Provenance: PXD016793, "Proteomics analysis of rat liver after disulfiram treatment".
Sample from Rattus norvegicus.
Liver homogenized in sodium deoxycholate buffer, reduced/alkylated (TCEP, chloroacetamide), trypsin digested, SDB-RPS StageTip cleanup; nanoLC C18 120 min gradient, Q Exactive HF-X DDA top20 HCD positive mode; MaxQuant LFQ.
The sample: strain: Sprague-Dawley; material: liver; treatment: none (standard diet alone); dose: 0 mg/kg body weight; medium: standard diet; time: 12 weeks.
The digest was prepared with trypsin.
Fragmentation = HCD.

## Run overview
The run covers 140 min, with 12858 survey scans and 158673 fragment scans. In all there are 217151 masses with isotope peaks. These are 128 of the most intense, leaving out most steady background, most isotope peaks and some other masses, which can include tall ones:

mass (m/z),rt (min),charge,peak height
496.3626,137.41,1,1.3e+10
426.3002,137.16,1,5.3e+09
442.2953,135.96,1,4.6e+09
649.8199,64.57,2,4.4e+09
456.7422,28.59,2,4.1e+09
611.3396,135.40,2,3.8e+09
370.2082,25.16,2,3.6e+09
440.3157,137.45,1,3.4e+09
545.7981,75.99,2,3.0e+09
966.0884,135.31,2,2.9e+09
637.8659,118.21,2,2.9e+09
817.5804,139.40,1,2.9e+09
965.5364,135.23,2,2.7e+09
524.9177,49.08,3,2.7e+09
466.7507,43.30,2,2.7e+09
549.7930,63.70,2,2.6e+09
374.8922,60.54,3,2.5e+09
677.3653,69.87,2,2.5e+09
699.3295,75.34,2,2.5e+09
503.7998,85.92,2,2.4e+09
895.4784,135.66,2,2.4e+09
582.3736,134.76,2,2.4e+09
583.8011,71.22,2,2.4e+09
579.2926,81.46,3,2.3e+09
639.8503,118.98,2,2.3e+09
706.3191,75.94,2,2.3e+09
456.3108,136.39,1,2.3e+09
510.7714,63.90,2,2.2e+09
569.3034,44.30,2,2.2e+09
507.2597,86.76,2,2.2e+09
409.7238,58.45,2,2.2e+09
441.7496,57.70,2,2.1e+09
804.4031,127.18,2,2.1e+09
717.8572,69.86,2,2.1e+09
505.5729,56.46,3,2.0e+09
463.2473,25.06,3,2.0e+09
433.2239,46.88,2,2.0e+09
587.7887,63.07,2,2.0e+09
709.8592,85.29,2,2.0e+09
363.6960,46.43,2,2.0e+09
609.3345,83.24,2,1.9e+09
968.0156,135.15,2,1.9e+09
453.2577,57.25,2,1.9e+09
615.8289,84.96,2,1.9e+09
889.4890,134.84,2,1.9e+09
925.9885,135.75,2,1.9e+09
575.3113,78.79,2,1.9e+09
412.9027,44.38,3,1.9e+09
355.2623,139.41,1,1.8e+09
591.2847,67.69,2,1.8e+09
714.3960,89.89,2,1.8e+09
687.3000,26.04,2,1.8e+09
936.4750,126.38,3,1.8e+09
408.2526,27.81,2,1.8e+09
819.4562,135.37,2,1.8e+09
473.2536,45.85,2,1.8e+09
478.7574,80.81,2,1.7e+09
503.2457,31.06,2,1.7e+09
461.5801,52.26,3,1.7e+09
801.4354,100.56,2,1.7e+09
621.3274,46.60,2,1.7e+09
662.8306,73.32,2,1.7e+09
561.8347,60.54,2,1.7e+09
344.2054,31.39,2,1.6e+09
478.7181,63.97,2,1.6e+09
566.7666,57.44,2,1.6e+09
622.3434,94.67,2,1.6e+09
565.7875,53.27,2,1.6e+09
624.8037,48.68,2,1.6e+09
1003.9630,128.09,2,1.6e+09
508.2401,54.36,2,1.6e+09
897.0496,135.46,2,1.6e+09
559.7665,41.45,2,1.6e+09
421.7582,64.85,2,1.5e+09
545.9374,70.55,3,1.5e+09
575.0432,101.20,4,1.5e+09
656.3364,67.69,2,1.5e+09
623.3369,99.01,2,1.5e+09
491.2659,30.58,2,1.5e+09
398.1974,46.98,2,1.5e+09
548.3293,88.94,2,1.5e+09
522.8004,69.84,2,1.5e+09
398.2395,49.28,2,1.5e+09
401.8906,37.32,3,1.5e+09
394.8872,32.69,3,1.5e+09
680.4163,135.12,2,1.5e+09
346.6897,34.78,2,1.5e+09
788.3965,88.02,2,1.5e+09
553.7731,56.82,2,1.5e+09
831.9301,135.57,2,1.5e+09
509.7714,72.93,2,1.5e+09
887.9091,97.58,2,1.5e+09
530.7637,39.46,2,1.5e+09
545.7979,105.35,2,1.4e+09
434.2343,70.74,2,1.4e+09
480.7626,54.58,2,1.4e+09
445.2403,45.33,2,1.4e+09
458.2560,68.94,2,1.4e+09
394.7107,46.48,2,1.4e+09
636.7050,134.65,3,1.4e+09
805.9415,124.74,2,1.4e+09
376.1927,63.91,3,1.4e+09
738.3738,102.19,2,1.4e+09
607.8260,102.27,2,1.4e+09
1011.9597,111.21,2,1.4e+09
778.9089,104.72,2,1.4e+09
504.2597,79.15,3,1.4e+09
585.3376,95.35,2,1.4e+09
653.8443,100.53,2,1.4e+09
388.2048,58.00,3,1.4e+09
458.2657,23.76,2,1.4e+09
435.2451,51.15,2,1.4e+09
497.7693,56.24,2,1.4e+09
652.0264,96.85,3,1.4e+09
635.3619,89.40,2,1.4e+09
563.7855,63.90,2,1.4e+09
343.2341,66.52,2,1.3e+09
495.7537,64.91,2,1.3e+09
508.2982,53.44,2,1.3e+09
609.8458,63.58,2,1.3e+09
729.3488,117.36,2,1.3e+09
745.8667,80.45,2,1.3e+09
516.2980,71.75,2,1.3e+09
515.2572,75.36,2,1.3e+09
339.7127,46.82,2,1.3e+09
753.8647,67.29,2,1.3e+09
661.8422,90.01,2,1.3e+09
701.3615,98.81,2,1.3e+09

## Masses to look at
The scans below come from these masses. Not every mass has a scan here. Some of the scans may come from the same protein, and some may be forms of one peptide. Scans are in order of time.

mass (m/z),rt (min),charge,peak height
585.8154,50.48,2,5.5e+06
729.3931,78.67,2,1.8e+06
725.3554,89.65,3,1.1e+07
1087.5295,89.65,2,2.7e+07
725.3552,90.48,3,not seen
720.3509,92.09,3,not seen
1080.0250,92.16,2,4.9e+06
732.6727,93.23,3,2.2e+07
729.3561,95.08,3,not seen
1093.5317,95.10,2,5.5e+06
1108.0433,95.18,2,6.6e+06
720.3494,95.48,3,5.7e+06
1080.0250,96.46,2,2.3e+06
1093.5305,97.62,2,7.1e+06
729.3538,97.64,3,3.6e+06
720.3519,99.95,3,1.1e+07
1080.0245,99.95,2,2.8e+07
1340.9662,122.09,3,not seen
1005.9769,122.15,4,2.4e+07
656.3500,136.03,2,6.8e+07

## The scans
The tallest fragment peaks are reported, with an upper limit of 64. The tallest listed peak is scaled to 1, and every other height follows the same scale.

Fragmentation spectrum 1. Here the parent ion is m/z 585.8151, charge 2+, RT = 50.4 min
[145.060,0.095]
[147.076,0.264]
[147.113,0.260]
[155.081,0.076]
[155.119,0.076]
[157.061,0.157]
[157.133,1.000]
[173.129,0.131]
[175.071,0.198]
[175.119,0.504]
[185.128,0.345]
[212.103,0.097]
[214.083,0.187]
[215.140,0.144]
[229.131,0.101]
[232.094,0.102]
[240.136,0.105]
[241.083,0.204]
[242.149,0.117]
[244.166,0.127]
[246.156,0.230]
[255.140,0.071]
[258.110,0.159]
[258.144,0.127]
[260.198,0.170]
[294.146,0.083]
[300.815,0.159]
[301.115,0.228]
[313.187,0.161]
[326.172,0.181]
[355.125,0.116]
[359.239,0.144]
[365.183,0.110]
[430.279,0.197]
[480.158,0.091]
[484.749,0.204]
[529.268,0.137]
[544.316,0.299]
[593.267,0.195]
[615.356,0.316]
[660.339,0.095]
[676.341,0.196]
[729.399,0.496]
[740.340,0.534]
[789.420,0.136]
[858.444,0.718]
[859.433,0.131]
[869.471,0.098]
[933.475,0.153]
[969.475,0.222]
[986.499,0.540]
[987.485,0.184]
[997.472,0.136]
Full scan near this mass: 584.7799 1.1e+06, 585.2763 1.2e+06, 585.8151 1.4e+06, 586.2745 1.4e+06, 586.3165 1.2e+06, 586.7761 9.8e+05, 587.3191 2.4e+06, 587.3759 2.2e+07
Peptide matches:
* AIQENANALAR (99%)
Source protein: Fructose-bisphosphate aldolase B (Aldob, P00884)
Peak identities: y1 +R at 175.12; y2 +A at 246.16; y3 +L at 359.24; y4 +A at 430.28; y5 +N at 544.32; y6 +A at 615.36; y7 +N at 729.40; y8 +E at 858.44; y9 +Q at 986.50; b2 +AI at 185.13; b3 +Q at 313.19; y2-NH3 at 229.13; y9-NH3 at 969.48; y9-H2O^2+ at 484.75; a2 at 157.13; int. IQ at 242.15; int. QE at 258.11

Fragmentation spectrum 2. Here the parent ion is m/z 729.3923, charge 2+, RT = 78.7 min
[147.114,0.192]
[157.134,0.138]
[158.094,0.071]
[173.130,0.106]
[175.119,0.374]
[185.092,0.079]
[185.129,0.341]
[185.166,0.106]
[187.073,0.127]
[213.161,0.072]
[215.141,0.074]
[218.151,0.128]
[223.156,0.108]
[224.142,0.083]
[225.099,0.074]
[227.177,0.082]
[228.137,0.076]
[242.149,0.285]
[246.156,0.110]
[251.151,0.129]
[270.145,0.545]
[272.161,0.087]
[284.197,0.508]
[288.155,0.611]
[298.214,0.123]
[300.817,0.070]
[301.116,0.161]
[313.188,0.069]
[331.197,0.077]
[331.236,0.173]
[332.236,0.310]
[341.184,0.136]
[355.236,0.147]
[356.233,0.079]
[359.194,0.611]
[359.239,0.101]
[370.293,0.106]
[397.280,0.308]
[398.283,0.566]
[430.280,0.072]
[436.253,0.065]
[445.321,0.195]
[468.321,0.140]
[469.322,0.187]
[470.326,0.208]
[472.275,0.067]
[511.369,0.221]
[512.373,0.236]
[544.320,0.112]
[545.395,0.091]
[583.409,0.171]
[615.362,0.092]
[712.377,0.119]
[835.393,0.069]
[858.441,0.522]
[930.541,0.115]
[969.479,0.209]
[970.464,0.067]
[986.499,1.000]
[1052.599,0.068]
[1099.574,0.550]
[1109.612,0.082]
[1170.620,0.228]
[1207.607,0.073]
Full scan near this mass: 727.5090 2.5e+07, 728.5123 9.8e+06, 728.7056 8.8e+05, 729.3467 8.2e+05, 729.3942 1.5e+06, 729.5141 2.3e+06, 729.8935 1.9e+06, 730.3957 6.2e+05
Relative to scan 1, this peptide measures about 287.15 Da heavier. Recurring here: that scan's y1, y2, y3, y4, y5, y6, y8 and y9. Moved by the same mass: scan 1's b2 to 472.28 (b5 here).
Peptide matches:
* SSLAIQENANALAR (99%)
Source protein: Fructose-bisphosphate aldolase B (Aldob, P00884)
Peak identities: y1 +R at 175.12; y2 +A at 246.16; y3 +L at 359.24; y4 +A at 430.28; y5 +N at 544.32; y6 +A at 615.36; y8 +EN at 858.44; y9 +Q at 986.50; y10 +I at 1099.57; y11 +A at 1170.62; b3 +SSL at 288.16; b4 +A at 359.19; b5 +I at 472.28; y1-NH3 at 158.09; y7-NH3 at 712.38; y9-NH3 at 969.48; b3-H2O at 270.15; b4-H2O at 341.18; a4 at 331.20; int. LA-CO at 157.13; int. LA at 185.13; int. IQ at 242.15; int. SLA at 272.16; int. LAI at 298.21; int. AIQ at 313.19

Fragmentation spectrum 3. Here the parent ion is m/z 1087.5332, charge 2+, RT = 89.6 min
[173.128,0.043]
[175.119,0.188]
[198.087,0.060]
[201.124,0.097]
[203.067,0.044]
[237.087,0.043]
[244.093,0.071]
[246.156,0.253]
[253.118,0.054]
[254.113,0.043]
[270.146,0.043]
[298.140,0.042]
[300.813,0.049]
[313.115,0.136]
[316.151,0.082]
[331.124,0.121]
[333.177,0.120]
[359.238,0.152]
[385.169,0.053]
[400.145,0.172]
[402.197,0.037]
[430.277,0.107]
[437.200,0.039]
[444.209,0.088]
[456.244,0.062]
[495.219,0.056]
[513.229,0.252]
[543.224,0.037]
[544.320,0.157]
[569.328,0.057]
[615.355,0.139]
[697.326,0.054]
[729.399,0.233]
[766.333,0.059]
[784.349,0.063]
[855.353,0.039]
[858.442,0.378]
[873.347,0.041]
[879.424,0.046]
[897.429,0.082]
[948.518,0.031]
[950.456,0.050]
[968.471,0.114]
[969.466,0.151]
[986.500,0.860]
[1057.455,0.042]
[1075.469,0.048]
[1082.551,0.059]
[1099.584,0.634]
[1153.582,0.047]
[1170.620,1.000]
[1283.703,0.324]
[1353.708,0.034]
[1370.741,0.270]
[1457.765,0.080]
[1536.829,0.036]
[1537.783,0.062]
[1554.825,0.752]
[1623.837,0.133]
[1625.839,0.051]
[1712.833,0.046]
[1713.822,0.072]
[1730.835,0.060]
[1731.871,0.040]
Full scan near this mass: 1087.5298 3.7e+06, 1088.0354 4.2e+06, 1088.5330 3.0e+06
Relative to scan 2, this peptide measures about 716.28 Da heavier. The peaks in common include that scan's y3, y4, y5, y6, y8, y9, y10 and y11. Moved by the same mass: that scan's b4 to 1075.47 (b10 here).
Peptide matches:
* ISDQC[Carbamidomethyl]P[Oxidation]SSLAIQENANALAR (85%)
* something else (15%)
Source protein: Fructose-bisphosphate aldolase B (Aldob, P00884)
Peak identities: y1 +R at 175.12; y2 +A at 246.16; y3 +L at 359.24; y4 +A at 430.28; y5 +N at 544.32; y6 +A at 615.36; y7 +N at 729.40; y8 +E at 858.44; y9 +Q at 986.50; y10 +I at 1099.58; y11 +A at 1170.62; y12 +L at 1283.70; y13 +S at 1370.74; y14 +S at 1457.77; y16 +C[Carbamidomethyl]P[Oxidation] at 1730.84; b2 +IS at 201.12; b3 +D at 316.15; b4 +Q at 444.21; b10 at 1075.47; y9-NH3 at 969.47; y10-NH3 at 1082.55; y11-NH3 at 1153.58; y13-NH3 at 1353.71; y16-H2O at 1712.83; y16-NH3 at 1713.82; b3-H2O at 298.14; b8-H2O at 873.35; b10-H2O at 1057.46; a2 at 173.13; int. SD at 203.07; int. DQ at 244.09; int. SDQ-H2O at 313.12; int. SDQ at 331.12

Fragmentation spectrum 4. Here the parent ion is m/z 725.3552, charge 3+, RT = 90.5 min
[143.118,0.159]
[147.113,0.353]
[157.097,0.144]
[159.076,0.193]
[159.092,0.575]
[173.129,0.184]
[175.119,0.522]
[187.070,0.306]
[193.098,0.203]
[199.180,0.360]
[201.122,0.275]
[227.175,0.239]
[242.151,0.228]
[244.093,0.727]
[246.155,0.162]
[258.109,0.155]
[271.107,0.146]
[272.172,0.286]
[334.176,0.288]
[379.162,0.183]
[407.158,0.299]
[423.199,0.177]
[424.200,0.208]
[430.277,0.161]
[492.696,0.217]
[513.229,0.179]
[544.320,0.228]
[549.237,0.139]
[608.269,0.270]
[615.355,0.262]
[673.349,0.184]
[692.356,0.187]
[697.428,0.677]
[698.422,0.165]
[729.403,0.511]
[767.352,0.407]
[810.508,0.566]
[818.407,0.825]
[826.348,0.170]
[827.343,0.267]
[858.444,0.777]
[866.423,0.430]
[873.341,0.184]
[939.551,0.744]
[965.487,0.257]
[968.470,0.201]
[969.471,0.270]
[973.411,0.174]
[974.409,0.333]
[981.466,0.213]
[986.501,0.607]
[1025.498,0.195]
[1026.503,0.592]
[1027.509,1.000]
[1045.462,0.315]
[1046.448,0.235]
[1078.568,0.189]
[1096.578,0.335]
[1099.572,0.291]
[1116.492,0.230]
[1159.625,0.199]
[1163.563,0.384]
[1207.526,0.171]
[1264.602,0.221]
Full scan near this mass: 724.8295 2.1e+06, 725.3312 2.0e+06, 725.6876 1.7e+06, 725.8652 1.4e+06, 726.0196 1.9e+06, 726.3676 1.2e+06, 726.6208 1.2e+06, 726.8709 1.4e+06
The same neutral mass as scan 3, at another charge. Shared peaks include that scan's y2, y4, y5, y6, y7, y8, y9 and y10.
Peptide matches:
* ISDQC[Carbamidomethyl]P[Oxidation]SSLAIQENANALAR (70%)
* something else (30%)
Source protein: Fructose-bisphosphate aldolase B (Aldob, P00884), if the peptide is right
Peak identities: y1 +R at 175.12; y2 +A at 246.16; y4 +AL at 430.28; y5 +N at 544.32; y6 +A at 615.36; y7 +N at 729.40; y8 +E at 858.44; y9 +Q at 986.50; y10 +I at 1099.57; b2 +IS at 201.12; y9-NH3 at 969.47; b8-H2O at 873.34; a2 at 173.13

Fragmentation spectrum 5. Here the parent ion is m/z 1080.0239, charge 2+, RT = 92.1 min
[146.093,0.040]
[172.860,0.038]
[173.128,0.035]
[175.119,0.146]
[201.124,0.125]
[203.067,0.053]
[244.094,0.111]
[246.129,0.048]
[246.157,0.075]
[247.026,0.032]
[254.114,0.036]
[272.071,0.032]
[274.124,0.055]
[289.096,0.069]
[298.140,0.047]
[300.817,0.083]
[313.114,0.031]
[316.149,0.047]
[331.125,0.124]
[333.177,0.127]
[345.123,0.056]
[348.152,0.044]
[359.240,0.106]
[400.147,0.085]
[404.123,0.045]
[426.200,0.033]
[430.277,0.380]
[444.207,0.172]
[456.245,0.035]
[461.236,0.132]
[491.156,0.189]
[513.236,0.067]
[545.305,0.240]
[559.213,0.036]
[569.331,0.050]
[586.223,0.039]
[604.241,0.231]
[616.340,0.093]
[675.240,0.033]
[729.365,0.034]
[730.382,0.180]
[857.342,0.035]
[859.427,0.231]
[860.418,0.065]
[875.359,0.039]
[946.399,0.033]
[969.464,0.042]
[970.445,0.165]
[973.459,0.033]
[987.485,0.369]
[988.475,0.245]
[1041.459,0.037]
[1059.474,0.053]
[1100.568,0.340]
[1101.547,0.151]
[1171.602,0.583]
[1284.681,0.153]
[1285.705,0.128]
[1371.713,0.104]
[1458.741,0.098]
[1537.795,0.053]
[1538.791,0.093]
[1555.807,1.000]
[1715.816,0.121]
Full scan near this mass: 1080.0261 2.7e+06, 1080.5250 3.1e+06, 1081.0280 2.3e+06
Against scan 3, the neutral mass is about 15.02 Da lighter. The peaks in common include scan 3's b2, b3, b4, y1, y2, y3 and y4. Moved by the same mass: scan 3's y16 to 1715.82.
Peptide matches:
* ISDQC[Carbamidomethyl]PSSLAIQENAN[Deamidated]ALAR (99%)
Source protein: Fructose-bisphosphate aldolase B (Aldob, P00884)
Peak identities: y1 +R at 175.12; y2 +A at 246.16; y3 +L at 359.24; y4 +A at 430.28; y5 +N[Deamidated] at 545.31; y6 +A at 616.34; y7 +N at 730.38; y8 +E at 859.43; y9 +Q at 987.49; y10 +I at 1100.57; y11 +A at 1171.60; y12 +L at 1284.68; y13 +S at 1371.71; y14 +S at 1458.74; y15 +P at 1555.81; y16 +C[Carbamidomethyl] at 1715.82; b2 +IS at 201.12; b3 +D at 316.15; b4 +Q at 444.21; b5 +C[Carbamidomethyl] at 604.24; b8 +PSS at 875.36; b10 +LA at 1059.47; y9-H2O at 969.46; y15-H2O at 1537.80; y15-NH3 at 1538.79; b3-H2O at 298.14; b4-H2O at 426.20; b5-H2O at 586.22; b8-H2O at 857.34; b9-H2O at 970.45; b10-H2O at 1041.46; a2 at 173.13; int. SD at 203.07; int. DQ at 244.09; int. QC[Carbamidomethyl] at 289.10; int. SDQ-H2O at 313.11; int. SDQ at 331.13; int. C[Carbamidomethyl]PS at 345.12; int. DQC[Carbamidomethyl] at 404.12; int. PSSLA at 456.25; int. SDQC[Carbamidomethyl] at 491.16; int. PSSLAI at 569.33

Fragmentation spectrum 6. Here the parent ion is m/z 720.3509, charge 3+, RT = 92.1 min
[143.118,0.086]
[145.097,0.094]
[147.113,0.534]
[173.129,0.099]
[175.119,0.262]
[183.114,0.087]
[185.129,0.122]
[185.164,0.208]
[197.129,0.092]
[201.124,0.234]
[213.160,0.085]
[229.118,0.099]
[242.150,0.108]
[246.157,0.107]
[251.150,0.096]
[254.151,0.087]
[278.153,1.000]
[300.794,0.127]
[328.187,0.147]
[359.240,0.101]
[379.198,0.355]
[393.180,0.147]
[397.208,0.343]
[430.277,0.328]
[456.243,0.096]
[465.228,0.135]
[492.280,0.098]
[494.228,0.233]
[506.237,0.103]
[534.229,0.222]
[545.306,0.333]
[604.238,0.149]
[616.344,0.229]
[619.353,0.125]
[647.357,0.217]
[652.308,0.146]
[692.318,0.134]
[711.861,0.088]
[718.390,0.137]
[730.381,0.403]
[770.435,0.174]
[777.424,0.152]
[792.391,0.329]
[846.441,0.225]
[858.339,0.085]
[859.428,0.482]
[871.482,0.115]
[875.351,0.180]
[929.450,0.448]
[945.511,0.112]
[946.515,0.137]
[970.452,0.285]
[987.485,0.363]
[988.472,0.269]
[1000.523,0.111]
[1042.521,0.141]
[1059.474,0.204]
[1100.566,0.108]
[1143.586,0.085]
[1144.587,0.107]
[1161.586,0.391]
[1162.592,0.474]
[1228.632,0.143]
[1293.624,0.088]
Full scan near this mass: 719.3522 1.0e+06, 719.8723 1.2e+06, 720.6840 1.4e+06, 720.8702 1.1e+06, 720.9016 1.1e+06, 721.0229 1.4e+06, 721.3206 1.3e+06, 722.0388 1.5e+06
The same neutral mass as scan 5, at another charge and at about the same time. The peaks in common include scan 5's y3, y4, y5, y6, y7, y8, y9 and y10.
Peptide matches:
* ISDQC[Carbamidomethyl]PSSLAIQENAN[Deamidated]ALAR (99%)
Source protein: Fructose-bisphosphate aldolase B (Aldob, P00884)
Peak identities: y1 +R at 175.12; y2 +A at 246.16; y3 +L at 359.24; y4 +A at 430.28; y5 +N[Deamidated] at 545.31; y6 +A at 616.34; y7 +N at 730.38; y8 +E at 859.43; y9 +Q at 987.49; y10 +I at 1100.57; b2 +IS at 201.12; b5 +DQC[Carbamidomethyl] at 604.24; b8 +PSS at 875.35; b10 +LA at 1059.47; y9-NH3 at 970.45; b2-H2O at 183.11; b8-NH3 at 858.34; a2 at 173.13; int. PSSLA at 456.24

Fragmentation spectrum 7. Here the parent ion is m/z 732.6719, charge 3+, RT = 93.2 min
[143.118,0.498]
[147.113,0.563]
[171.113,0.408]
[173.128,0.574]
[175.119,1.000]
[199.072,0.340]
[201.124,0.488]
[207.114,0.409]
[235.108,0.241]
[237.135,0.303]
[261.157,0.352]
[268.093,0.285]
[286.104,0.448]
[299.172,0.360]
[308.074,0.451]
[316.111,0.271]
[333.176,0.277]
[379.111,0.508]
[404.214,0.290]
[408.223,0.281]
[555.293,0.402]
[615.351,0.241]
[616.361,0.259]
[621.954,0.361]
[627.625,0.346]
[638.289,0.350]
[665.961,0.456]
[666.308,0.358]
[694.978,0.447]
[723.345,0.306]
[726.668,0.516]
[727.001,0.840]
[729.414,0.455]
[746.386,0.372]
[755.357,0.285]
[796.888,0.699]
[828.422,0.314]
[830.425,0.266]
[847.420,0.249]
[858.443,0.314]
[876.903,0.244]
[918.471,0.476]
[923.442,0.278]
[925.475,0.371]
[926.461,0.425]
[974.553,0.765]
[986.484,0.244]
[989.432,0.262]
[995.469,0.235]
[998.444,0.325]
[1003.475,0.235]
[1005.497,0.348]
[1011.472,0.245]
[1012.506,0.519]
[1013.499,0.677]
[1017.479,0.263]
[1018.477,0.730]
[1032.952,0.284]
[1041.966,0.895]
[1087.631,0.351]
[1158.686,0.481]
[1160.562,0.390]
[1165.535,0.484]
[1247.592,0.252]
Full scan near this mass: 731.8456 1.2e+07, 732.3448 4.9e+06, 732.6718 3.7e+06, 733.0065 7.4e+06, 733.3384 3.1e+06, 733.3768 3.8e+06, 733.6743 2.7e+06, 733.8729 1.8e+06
Peptide matches: unknown

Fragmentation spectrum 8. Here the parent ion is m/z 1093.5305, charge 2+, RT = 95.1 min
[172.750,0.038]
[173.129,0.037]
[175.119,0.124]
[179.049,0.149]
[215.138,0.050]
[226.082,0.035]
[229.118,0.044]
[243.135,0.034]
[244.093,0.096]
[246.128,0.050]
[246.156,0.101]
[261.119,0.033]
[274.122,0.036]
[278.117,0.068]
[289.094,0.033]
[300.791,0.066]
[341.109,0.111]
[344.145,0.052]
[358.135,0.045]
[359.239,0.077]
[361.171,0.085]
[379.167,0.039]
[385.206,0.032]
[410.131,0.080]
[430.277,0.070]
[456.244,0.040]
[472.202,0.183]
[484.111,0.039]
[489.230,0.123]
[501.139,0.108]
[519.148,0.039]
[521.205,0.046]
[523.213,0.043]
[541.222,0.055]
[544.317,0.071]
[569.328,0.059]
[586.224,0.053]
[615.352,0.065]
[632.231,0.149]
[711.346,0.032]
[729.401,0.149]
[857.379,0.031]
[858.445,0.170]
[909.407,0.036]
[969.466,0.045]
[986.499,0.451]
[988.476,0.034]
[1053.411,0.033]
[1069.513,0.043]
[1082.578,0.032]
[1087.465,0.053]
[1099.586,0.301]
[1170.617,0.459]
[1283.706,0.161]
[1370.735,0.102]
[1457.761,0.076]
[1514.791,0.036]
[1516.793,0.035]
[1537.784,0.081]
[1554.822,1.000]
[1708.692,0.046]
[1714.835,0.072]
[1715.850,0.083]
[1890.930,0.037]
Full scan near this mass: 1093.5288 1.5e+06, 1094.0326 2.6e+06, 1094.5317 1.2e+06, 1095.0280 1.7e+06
Compared with scan 3, the neutral mass is about 11.99 Da heavier. Shared peaks include that scan's y7, y8, y9, y10, y11, y12, y13 and y14. Shifted by that mass: scan 3's b10 to 1087.47.
Peptide matches:
* [Formyl]-ISDQC[Carbamidomethyl]PSSLAIQENANALAR (60%)
* IS[Formyl]DQC[Carbamidomethyl]PSSLAIQENANALAR (30%)
Localization is not certain.
Source protein: Fructose-bisphosphate aldolase B (Aldob, P00884)
Peak identities (first sequence): y1 +R at 175.12; y2 +A at 246.16; y3 +L at 359.24; y4 +A at 430.28; y5 +N at 544.32; y6 +A at 615.35; y7 +N at 729.40; y8 +E at 858.45; y9 +Q at 986.50; y10 +I at 1099.59; y11 +A at 1170.62; y12 +L at 1283.71; y13 +S at 1370.74; y14 +S at 1457.76; y15 +P at 1554.82; y16 +C[Carbamidomethyl] at 1714.84; b2 +[Formyl]-IS at 229.12; b3 +D at 344.15; b4 +Q at 472.20; b5 +C[Carbamidomethyl] at 632.23; b10 at 1087.47; y9-NH3 at 969.47; y15-NH3 at 1537.78; int. DQ at 244.09; int. QC[Carbamidomethyl] at 289.09; int. PSSL at 385.21; int. PSSLA at 456.24; int. PSSLAI at 569.33; y16 isotope at 1715.85

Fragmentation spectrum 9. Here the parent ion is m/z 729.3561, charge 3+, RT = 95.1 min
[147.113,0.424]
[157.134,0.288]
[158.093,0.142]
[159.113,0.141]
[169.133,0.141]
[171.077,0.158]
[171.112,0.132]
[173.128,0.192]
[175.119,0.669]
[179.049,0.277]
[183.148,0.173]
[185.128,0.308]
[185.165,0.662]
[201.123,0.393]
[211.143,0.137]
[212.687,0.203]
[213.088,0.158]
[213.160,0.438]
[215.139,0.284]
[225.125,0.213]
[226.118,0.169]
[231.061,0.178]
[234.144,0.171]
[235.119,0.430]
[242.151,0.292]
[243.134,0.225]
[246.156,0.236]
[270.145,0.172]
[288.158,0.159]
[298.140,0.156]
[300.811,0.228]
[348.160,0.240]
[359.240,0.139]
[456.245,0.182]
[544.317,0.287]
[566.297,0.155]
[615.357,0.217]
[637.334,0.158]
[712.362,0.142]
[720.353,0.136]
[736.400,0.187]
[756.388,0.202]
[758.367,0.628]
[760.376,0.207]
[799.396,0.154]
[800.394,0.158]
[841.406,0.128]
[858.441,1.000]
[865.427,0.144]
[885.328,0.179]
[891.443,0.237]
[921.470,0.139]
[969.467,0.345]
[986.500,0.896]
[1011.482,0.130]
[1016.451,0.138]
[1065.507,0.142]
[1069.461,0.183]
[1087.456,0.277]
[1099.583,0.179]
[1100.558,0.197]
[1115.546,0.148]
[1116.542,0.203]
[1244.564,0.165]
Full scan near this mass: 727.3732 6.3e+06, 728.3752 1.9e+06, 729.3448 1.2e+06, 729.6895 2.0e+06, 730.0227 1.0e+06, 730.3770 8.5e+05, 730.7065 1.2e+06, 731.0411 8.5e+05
Peptide matches:
* ISDQC[Carbamidomethyl]PS[Formyl]SLAIQENANALAR (20%)
* ISDQC[Carbamidomethyl]PSS[Formyl]LAIQENANALAR (20%)
* something else (60%)
Localization is not certain.
Source protein: Fructose-bisphosphate aldolase B (Aldob, P00884), if the peptide is right
Peak identities (first sequence): y1 +R at 175.12; y2 +A at 246.16; y3 +L at 359.24; y5 +NA at 544.32; y6 +A at 615.36; y8 +EN at 858.44; y9 +Q at 986.50; y10 +I at 1099.58; b2 +IS at 201.12; y1-NH3 at 158.09; y9-NH3 at 969.47; b3-H2O at 298.14; b10-H2O at 1069.46; a2 at 173.13; a3 at 288.16

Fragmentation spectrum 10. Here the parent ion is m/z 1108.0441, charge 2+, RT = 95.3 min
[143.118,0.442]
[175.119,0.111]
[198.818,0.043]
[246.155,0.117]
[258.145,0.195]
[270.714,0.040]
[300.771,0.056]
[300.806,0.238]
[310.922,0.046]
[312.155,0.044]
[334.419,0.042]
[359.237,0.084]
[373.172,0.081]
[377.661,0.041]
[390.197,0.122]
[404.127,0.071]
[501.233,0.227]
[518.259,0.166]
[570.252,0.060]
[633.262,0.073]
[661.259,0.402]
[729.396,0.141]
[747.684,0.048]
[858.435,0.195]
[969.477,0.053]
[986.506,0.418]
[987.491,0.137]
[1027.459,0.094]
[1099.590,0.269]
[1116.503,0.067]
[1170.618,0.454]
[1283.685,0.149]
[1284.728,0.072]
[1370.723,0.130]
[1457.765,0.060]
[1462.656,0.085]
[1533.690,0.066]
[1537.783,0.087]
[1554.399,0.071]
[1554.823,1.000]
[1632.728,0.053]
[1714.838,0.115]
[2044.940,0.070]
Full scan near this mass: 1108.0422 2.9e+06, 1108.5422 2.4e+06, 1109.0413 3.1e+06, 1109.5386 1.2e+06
Relative to scan 3, this peptide measures about 41.02 Da heavier. Recurring here: that scan's y7, y8, y9, y10, y11, y12, y13 and y14. Shifted by that mass: that scan's b10 to 1116.50.
Peptide matches:
* [Carbamidomethyl]-ISDQC[Carbamidomethyl]PSSLAIQENANALAR (85%)
* something else (15%)
Source protein: Fructose-bisphosphate aldolase B (Aldob, P00884)
Peak identities: y1 +R at 175.12; y2 +A at 246.16; y3 +L at 359.24; y7 at 729.40; y8 +E at 858.44; y9 +Q at 986.51; y10 +I at 1099.59; y11 +A at 1170.62; y12 +L at 1283.69; y13 +S at 1370.72; y14 +S at 1457.77; y15 +P at 1554.82; y16 +C[Carbamidomethyl] at 1714.84; y19 +SDQ at 2044.94; b2 +[Carbamidomethyl]-IS at 258.15; b3 +D at 373.17; b4 +Q at 501.23; b5 +C[Carbamidomethyl] at 661.26; b10 at 1116.50; y9-NH3 at 969.48; y15-NH3 at 1537.78; b9-H2O at 1027.46; a1 at 143.12; a5 at 633.26

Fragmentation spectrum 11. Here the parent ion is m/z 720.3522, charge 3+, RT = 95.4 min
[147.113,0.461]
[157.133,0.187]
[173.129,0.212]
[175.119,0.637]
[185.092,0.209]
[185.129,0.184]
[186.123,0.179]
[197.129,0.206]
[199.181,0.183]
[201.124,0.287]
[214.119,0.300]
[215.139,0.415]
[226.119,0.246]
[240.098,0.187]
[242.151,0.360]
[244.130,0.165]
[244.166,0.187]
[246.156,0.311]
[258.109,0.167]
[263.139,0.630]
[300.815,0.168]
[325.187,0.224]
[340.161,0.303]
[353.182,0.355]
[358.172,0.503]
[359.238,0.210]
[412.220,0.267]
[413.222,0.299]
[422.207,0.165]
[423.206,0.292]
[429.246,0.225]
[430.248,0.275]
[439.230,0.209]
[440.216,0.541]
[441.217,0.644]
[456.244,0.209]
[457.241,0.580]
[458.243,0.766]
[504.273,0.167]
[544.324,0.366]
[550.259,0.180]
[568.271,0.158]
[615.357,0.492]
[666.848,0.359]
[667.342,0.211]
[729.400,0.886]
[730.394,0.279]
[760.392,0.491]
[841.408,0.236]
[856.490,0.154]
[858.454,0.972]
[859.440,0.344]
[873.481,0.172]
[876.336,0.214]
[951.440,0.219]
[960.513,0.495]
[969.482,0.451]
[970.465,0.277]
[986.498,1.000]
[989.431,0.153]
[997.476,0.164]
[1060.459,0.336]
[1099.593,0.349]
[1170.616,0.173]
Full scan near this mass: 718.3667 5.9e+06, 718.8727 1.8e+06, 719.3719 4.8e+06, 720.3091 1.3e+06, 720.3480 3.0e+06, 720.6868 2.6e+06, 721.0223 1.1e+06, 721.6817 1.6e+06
The same neutral mass as scan 5, at another charge, but 3 min later. A modification may sit on another residue here, which would move the fragments between the two sites. Recurring here: that scan's b2, y1, y2 and y3.
Peptide matches:
* ISDQ[Deamidated]C[Carbamidomethyl]PSSLAIQENANALAR (95%)
Source protein: Fructose-bisphosphate aldolase B (Aldob, P00884)
Peak identities: y1 +R at 175.12; y2 +A at 246.16; y3 +L at 359.24; y5 +NA at 544.32; y6 +A at 615.36; y7 +N at 729.40; y8 +E at 858.45; y9 +Q at 986.50; y10 +I at 1099.59; y11 +A at 1170.62; b2 +IS at 201.12; b8 at 876.34; b9 +L at 989.43; b10 +A at 1060.46; y8-NH3 at 841.41; y9-NH3 at 969.48; a2 at 173.13; int. PSSLA at 456.24

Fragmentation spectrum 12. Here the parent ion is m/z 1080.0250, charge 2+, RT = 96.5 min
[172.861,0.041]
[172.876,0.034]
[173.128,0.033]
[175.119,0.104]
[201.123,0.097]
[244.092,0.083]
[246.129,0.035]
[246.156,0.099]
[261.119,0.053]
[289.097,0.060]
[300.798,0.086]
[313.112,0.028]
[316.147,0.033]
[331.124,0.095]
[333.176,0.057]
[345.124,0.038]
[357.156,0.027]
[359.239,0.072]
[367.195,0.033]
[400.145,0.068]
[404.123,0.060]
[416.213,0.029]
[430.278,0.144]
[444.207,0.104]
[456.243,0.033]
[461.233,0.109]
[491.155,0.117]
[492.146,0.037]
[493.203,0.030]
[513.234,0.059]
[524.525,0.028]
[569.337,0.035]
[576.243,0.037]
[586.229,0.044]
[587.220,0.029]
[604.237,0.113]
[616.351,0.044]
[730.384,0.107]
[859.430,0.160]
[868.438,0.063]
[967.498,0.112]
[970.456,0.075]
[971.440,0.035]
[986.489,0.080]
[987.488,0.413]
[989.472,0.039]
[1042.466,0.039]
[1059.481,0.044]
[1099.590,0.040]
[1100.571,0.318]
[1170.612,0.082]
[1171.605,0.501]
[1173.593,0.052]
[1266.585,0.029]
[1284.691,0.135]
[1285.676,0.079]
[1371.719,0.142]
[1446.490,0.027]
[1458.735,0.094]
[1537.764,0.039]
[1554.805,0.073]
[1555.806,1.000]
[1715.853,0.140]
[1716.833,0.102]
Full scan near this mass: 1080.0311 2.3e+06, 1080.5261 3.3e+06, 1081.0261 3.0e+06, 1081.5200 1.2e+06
The same neutral mass as scan 11, at another charge. A modification may sit on another residue here, which would move the fragments between the two sites. Recurring here: scan 11's b2, y1, y2 and y3.
Peptide matches:
* ISDQC[Carbamidomethyl]PSSLAIQENAN[Deamidated]ALAR (95%)
Source protein: Fructose-bisphosphate aldolase B (Aldob, P00884)
Peak identities: y1 +R at 175.12; y2 +A at 246.16; y3 +L at 359.24; y4 +A at 430.28; y6 +AN[Deamidated] at 616.35; y7 +N at 730.38; y8 +E at 859.43; y9 +Q at 987.49; y10 +I at 1100.57; y11 +A at 1171.61; y12 +L at 1284.69; y13 +S at 1371.72; y14 +S at 1458.74; y15 +P at 1555.81; y16 +C[Carbamidomethyl] at 1715.85; b2 +IS at 201.12; b3 +D at 316.15; b4 +Q at 444.21; b5 +C[Carbamidomethyl] at 604.24; b10 at 1059.48; y9-NH3 at 970.46; y18-NH3^2+ at 971.44; b5-H2O at 586.23; b5-NH3 at 587.22; b10-NH3 at 1042.47; a2 at 173.13; a4 at 416.21; a5 at 576.24; int. DQ at 244.09; int. QC[Carbamidomethyl] at 289.10; int. SDQ-H2O at 313.11; int. SDQ at 331.12; int. C[Carbamidomethyl]PS at 345.12; int. DQC[Carbamidomethyl] at 404.12; int. PSSLA at 456.24; int. SDQC[Carbamidomethyl] at 491.16

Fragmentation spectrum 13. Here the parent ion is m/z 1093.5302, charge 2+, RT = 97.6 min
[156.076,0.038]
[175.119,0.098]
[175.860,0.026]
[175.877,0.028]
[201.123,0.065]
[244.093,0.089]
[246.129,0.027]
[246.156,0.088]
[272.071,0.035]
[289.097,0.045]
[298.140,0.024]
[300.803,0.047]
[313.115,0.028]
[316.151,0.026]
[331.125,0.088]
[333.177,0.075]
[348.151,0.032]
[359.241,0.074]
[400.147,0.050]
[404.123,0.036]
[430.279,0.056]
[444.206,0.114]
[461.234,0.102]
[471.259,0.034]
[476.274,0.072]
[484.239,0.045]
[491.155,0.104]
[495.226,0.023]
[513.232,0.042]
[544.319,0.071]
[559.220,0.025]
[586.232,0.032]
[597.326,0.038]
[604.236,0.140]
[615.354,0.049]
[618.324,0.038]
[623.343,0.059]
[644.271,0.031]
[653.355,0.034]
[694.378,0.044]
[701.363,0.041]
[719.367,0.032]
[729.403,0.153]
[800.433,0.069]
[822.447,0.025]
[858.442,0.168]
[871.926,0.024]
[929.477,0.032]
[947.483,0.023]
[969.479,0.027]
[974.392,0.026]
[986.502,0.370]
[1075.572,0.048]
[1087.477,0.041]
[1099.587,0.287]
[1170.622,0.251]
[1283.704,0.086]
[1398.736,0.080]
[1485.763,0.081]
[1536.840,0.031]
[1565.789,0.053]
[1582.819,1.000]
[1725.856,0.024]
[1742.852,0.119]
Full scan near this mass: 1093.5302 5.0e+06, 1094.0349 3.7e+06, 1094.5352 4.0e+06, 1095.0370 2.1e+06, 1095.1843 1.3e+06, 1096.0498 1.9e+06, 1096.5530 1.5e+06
Compared with scan 10, this peptide measures about 29.03 Da lighter. Recurring here: that scan's y2, y3, y7, y8, y9, y10, y11 and y12. Moved by the same mass: that scan's b10 to 1087.48.
Peptide matches:
* ISDQC[Carbamidomethyl]PSS[Formyl]LAIQENANALAR (85%)
* something else (15%)
Source protein: Fructose-bisphosphate aldolase B (Aldob, P00884)
Peak identities: y1 +R at 175.12; y2 +A at 246.16; y3 +L at 359.24; y4 +A at 430.28; y5 +N at 544.32; y6 +A at 615.35; y7 +N at 729.40; y8 +E at 858.44; y9 +Q at 986.50; y10 +I at 1099.59; y11 +A at 1170.62; y12 +L at 1283.70; y13 +S[Formyl] at 1398.74; y14 +S at 1485.76; y15 +P at 1582.82; y16 +C[Carbamidomethyl] at 1742.85; y16^2+ at 871.93; b2 +IS at 201.12; b3 +D at 316.15; b4 +Q at 444.21; b5 +C[Carbamidomethyl] at 604.24; b10 at 1087.48; y9-NH3 at 969.48; y15-NH3 at 1565.79; b3-H2O at 298.14; b5-H2O at 586.23; int. DQ at 244.09; int. QC[Carbamidomethyl] at 289.10; int. SDQ-H2O at 313.12; int. SDQ at 331.13; int. DQC[Carbamidomethyl] at 404.12; int. PSS[Formyl]LA at 484.24; int. SDQC[Carbamidomethyl] at 491.16; int. PSS[Formyl]LAI at 597.33

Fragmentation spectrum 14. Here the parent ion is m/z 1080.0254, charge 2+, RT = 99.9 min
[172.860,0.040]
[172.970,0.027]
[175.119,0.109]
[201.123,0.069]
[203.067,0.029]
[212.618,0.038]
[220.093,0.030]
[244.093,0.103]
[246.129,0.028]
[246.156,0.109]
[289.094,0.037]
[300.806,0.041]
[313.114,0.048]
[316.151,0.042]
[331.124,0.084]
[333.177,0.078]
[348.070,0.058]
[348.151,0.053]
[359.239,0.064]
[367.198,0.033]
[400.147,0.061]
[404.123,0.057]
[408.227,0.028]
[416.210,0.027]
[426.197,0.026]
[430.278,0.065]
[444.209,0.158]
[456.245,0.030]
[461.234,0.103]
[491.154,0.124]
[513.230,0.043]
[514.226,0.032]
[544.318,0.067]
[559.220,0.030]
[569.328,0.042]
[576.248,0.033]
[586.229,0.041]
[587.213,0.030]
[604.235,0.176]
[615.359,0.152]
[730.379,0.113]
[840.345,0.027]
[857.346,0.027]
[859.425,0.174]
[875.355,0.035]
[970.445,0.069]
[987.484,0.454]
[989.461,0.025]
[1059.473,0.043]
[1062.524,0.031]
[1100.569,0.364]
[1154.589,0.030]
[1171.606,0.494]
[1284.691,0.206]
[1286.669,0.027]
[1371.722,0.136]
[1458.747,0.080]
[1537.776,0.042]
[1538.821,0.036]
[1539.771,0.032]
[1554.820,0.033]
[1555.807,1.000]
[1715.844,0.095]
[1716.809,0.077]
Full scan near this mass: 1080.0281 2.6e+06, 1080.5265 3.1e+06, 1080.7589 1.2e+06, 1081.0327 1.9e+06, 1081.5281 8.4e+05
Same precursor as scan 12, but 3 min later. A modification may sit on another residue here, which would move the fragments between the two sites. Recurring here: that scan's y9, y10, y11, y12, y13, y14, y15 and y16.
Peptide matches:
* ISDQC[Carbamidomethyl]PSSLAIQEN[Deamidated]ANALAR (99%)
Source protein: Fructose-bisphosphate aldolase B (Aldob, P00884)
Peak identities: y1 +R at 175.12; y2 +A at 246.16; y3 +L at 359.24; y4 +A at 430.28; y5 +N at 544.32; y6 +A at 615.36; y7 +N[Deamidated] at 730.38; y8 +E at 859.43; y9 +Q at 987.48; y10 +I at 1100.57; y11 +A at 1171.61; y12 +L at 1284.69; y13 +S at 1371.72; y14 +S at 1458.75; y15 +P at 1555.81; y16 +C[Carbamidomethyl] at 1715.84; b2 +IS at 201.12; b3 +D at 316.15; b4 +Q at 444.21; b5 +C[Carbamidomethyl] at 604.24; b8 +PSS at 875.36; b10 +LA at 1059.47; y11-NH3 at 1154.59; b4-H2O at 426.20; b5-H2O at 586.23; b5-NH3 at 587.21; b8-H2O at 857.35; a4 at 416.21; a5 at 576.25; int. SD at 203.07; int. DQ at 244.09; int. QC[Carbamidomethyl] at 289.09; int. SDQ-H2O at 313.11; int. SDQ at 331.12; int. DQC[Carbamidomethyl] at 404.12; int. PSSLA at 456.25; int. SDQC[Carbamidomethyl] at 491.15; int. PSSLAI at 569.33

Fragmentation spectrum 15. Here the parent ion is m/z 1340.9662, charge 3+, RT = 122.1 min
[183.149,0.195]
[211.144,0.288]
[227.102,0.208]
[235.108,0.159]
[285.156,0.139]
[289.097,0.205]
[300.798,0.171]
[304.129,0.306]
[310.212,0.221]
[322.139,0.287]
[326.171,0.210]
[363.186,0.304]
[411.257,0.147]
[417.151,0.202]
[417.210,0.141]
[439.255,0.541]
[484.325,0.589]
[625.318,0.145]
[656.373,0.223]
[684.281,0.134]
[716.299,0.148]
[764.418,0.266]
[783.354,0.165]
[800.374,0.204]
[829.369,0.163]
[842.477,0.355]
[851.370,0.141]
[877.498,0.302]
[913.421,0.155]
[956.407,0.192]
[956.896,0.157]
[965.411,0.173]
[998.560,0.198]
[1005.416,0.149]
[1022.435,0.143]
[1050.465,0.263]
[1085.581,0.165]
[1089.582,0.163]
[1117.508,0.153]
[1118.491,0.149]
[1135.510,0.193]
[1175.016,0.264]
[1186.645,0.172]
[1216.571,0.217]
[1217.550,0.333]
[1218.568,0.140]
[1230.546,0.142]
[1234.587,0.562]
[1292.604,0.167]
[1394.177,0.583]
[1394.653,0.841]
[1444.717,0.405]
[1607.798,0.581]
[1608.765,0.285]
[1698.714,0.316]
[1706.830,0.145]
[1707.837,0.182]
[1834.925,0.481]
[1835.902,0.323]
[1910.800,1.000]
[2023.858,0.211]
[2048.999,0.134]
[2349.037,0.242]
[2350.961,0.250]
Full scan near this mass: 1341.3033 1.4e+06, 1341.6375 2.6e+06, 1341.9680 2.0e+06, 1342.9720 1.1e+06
Peptide matches:
* YASIC[Carbamidomethyl]QQNGLVPIVEPEVLPDGD[Dehydrated]HDLEHC[Carbamidomethyl]QYVSEK (40%)
* YASIC[Carbamidomethyl]QQNGLVPIVEPEVLPDGDHD[Dehydrated]LEHC[Carbamidomethyl]QYVSEK (40%)
* something else (20%)
Localization is not certain.
Source protein: Fructose-bisphosphate aldolase B (Aldob, P00884), if the peptide is right
Peak identities (first sequence): y3 +SEK at 363.19; y5 +YV at 625.32; y8 +HC[Carbamidomethyl]Q at 1050.47; y10 +LE at 1292.60; y14 at 1698.71; y16 +PD at 1910.80; y17 +L at 2023.86; y20 +PEV at 2349.04; y20^2+ at 1175.02; b2 +YA at 235.11; b3 +S at 322.14; b7 at 851.37; b8 +N at 965.41; b9 +G at 1022.44; b10 +L at 1135.51; b11 +V at 1234.59; b13 +PI at 1444.72; y21-H2O^2+ at 1230.55; b3-H2O at 304.13; b4-H2O at 417.21; b9-NH3 at 1005.42; b10-H2O at 1117.51; b10-NH3 at 1118.49; b11-H2O at 1216.57; b11-NH3 at 1217.55; int. PI-CO at 183.15; int. PI at 211.14; int. EP at 227.10; int. NGL at 285.16; int. C[Carbamidomethyl]Q at 289.10; int. LVP at 310.21; int. VEP at 326.17; int. C[Carbamidomethyl]QQ at 417.15; int. PIVE at 439.26

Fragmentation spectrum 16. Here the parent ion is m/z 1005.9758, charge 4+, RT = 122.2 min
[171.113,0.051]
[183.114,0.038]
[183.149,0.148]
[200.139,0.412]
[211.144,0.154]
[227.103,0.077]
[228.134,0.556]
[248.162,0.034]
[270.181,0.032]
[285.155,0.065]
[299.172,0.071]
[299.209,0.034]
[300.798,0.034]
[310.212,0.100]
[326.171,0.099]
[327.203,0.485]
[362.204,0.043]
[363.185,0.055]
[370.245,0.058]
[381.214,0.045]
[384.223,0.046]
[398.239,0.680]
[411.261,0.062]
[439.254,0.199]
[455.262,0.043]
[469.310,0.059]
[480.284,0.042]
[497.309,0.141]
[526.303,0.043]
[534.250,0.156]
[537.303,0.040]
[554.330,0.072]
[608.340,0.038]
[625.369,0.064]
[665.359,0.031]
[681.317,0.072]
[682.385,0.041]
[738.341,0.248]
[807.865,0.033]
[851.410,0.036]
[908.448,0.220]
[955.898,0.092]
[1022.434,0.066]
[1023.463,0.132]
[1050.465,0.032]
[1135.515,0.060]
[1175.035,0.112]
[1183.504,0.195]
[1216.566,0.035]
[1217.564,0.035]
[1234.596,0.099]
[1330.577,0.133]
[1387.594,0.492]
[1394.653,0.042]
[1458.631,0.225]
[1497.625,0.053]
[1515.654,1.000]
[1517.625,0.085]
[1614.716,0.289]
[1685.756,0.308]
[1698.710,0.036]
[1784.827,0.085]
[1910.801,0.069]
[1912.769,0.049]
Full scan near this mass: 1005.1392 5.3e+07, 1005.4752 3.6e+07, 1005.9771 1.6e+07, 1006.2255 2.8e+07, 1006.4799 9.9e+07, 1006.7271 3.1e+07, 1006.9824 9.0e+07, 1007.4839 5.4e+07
Peptide matches:
* YASIC[Carbamidomethyl]QQNGLVPIVEPEVLPDGD[Dehydrated]HDLEHC[Carbamidomethyl]QYVSEK (15%)
* YASIC[Carbamidomethyl]QQNGLVPIVEPEVLPDGDHD[Dehydrated]LEHC[Carbamidomethyl]QYVSEK (15%)
* YASIC[Carbamidomethyl]QQNGLVPIVEPEVLPD[Dehydrated]GDHDLEHC[Carbamidomethyl]QYVSEK (5%)
* something else (65%)
Localization is not certain.
Source protein: Fructose-bisphosphate aldolase B (Aldob, P00884), if the peptide is right
Peak identities (first sequence): y3 +SEK at 363.19; y8 at 1050.47; y14 at 1698.71; y16 +PD at 1910.80; y16^2+ at 955.90; y20^2+ at 1175.04; b9 at 1022.43; b10 +L at 1135.52; b11 +V at 1234.60; y31-H2O^2+ at 1784.83; b11-H2O at 1216.57; b11-NH3 at 1217.56

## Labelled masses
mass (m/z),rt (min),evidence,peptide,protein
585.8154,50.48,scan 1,AIQENANALAR,Aldob
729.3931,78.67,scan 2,SSLAIQENANALAR,Aldob
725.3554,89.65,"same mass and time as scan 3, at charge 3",ISDQC[Carbamidomethyl]P[Oxidation]SSLAIQENANALAR,Aldob
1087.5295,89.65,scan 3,ISDQC[Carbamidomethyl]P[Oxidation]SSLAIQENANALAR,Aldob
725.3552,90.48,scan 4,ISDQC[Carbamidomethyl]P[Oxidation]SSLAIQENANALAR (uncertain),"Aldob, if the peptide is right"
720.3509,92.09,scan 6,ISDQC[Carbamidomethyl]PSSLAIQENAN[Deamidated]ALAR,Aldob
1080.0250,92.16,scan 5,ISDQC[Carbamidomethyl]PSSLAIQENAN[Deamidated]ALAR,Aldob
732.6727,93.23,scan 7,unknown,-
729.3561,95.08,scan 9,ISDQC[Carbamidomethyl]PS[Formyl]SLAIQENANALAR (only a guess),"Aldob, if the peptide is right"
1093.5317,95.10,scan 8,[Formyl]-ISDQC[Carbamidomethyl]PSSLAIQENANALAR (site uncertain),Aldob
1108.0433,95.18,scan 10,[Carbamidomethyl]-ISDQC[Carbamidomethyl]PSSLAIQENANALAR,Aldob
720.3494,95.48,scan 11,ISDQ[Deamidated]C[Carbamidomethyl]PSSLAIQENANALAR,Aldob
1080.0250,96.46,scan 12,ISDQC[Carbamidomethyl]PSSLAIQENAN[Deamidated]ALAR,Aldob
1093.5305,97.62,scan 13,ISDQC[Carbamidomethyl]PSS[Formyl]LAIQENANALAR,Aldob
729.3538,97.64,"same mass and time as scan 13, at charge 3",ISDQC[Carbamidomethyl]PSS[Formyl]LAIQENANALAR,Aldob
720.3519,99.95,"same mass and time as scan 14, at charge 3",ISDQC[Carbamidomethyl]PSSLAIQEN[Deamidated]ANALAR,Aldob
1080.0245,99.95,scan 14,ISDQC[Carbamidomethyl]PSSLAIQEN[Deamidated]ANALAR,Aldob
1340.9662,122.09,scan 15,YASIC[Carbamidomethyl]QQNGLVPIVEPEVLPDGD[Dehydrated]HDLEHC[Carbamidomethyl]QYVSEK (only a guess),"Aldob, if the peptide is right"
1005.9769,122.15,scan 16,YASIC[Carbamidomethyl]QQNGLVPIVEPEVLPDGD[Dehydrated]HDLEHC[Carbamidomethyl]QYVSEK (only a guess),"Aldob, if the peptide is right"
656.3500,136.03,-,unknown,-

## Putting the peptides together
- Scans 1, 2, 3, 5, 6, 8, 10, 11, 12, 13 and 14: 3 peptides of Fructose-bisphosphate aldolase B (Aldob, P00884). These scans cover residues 154-173 of its 364 residues. Scans 4, 9, 15 and 16 may belong here too.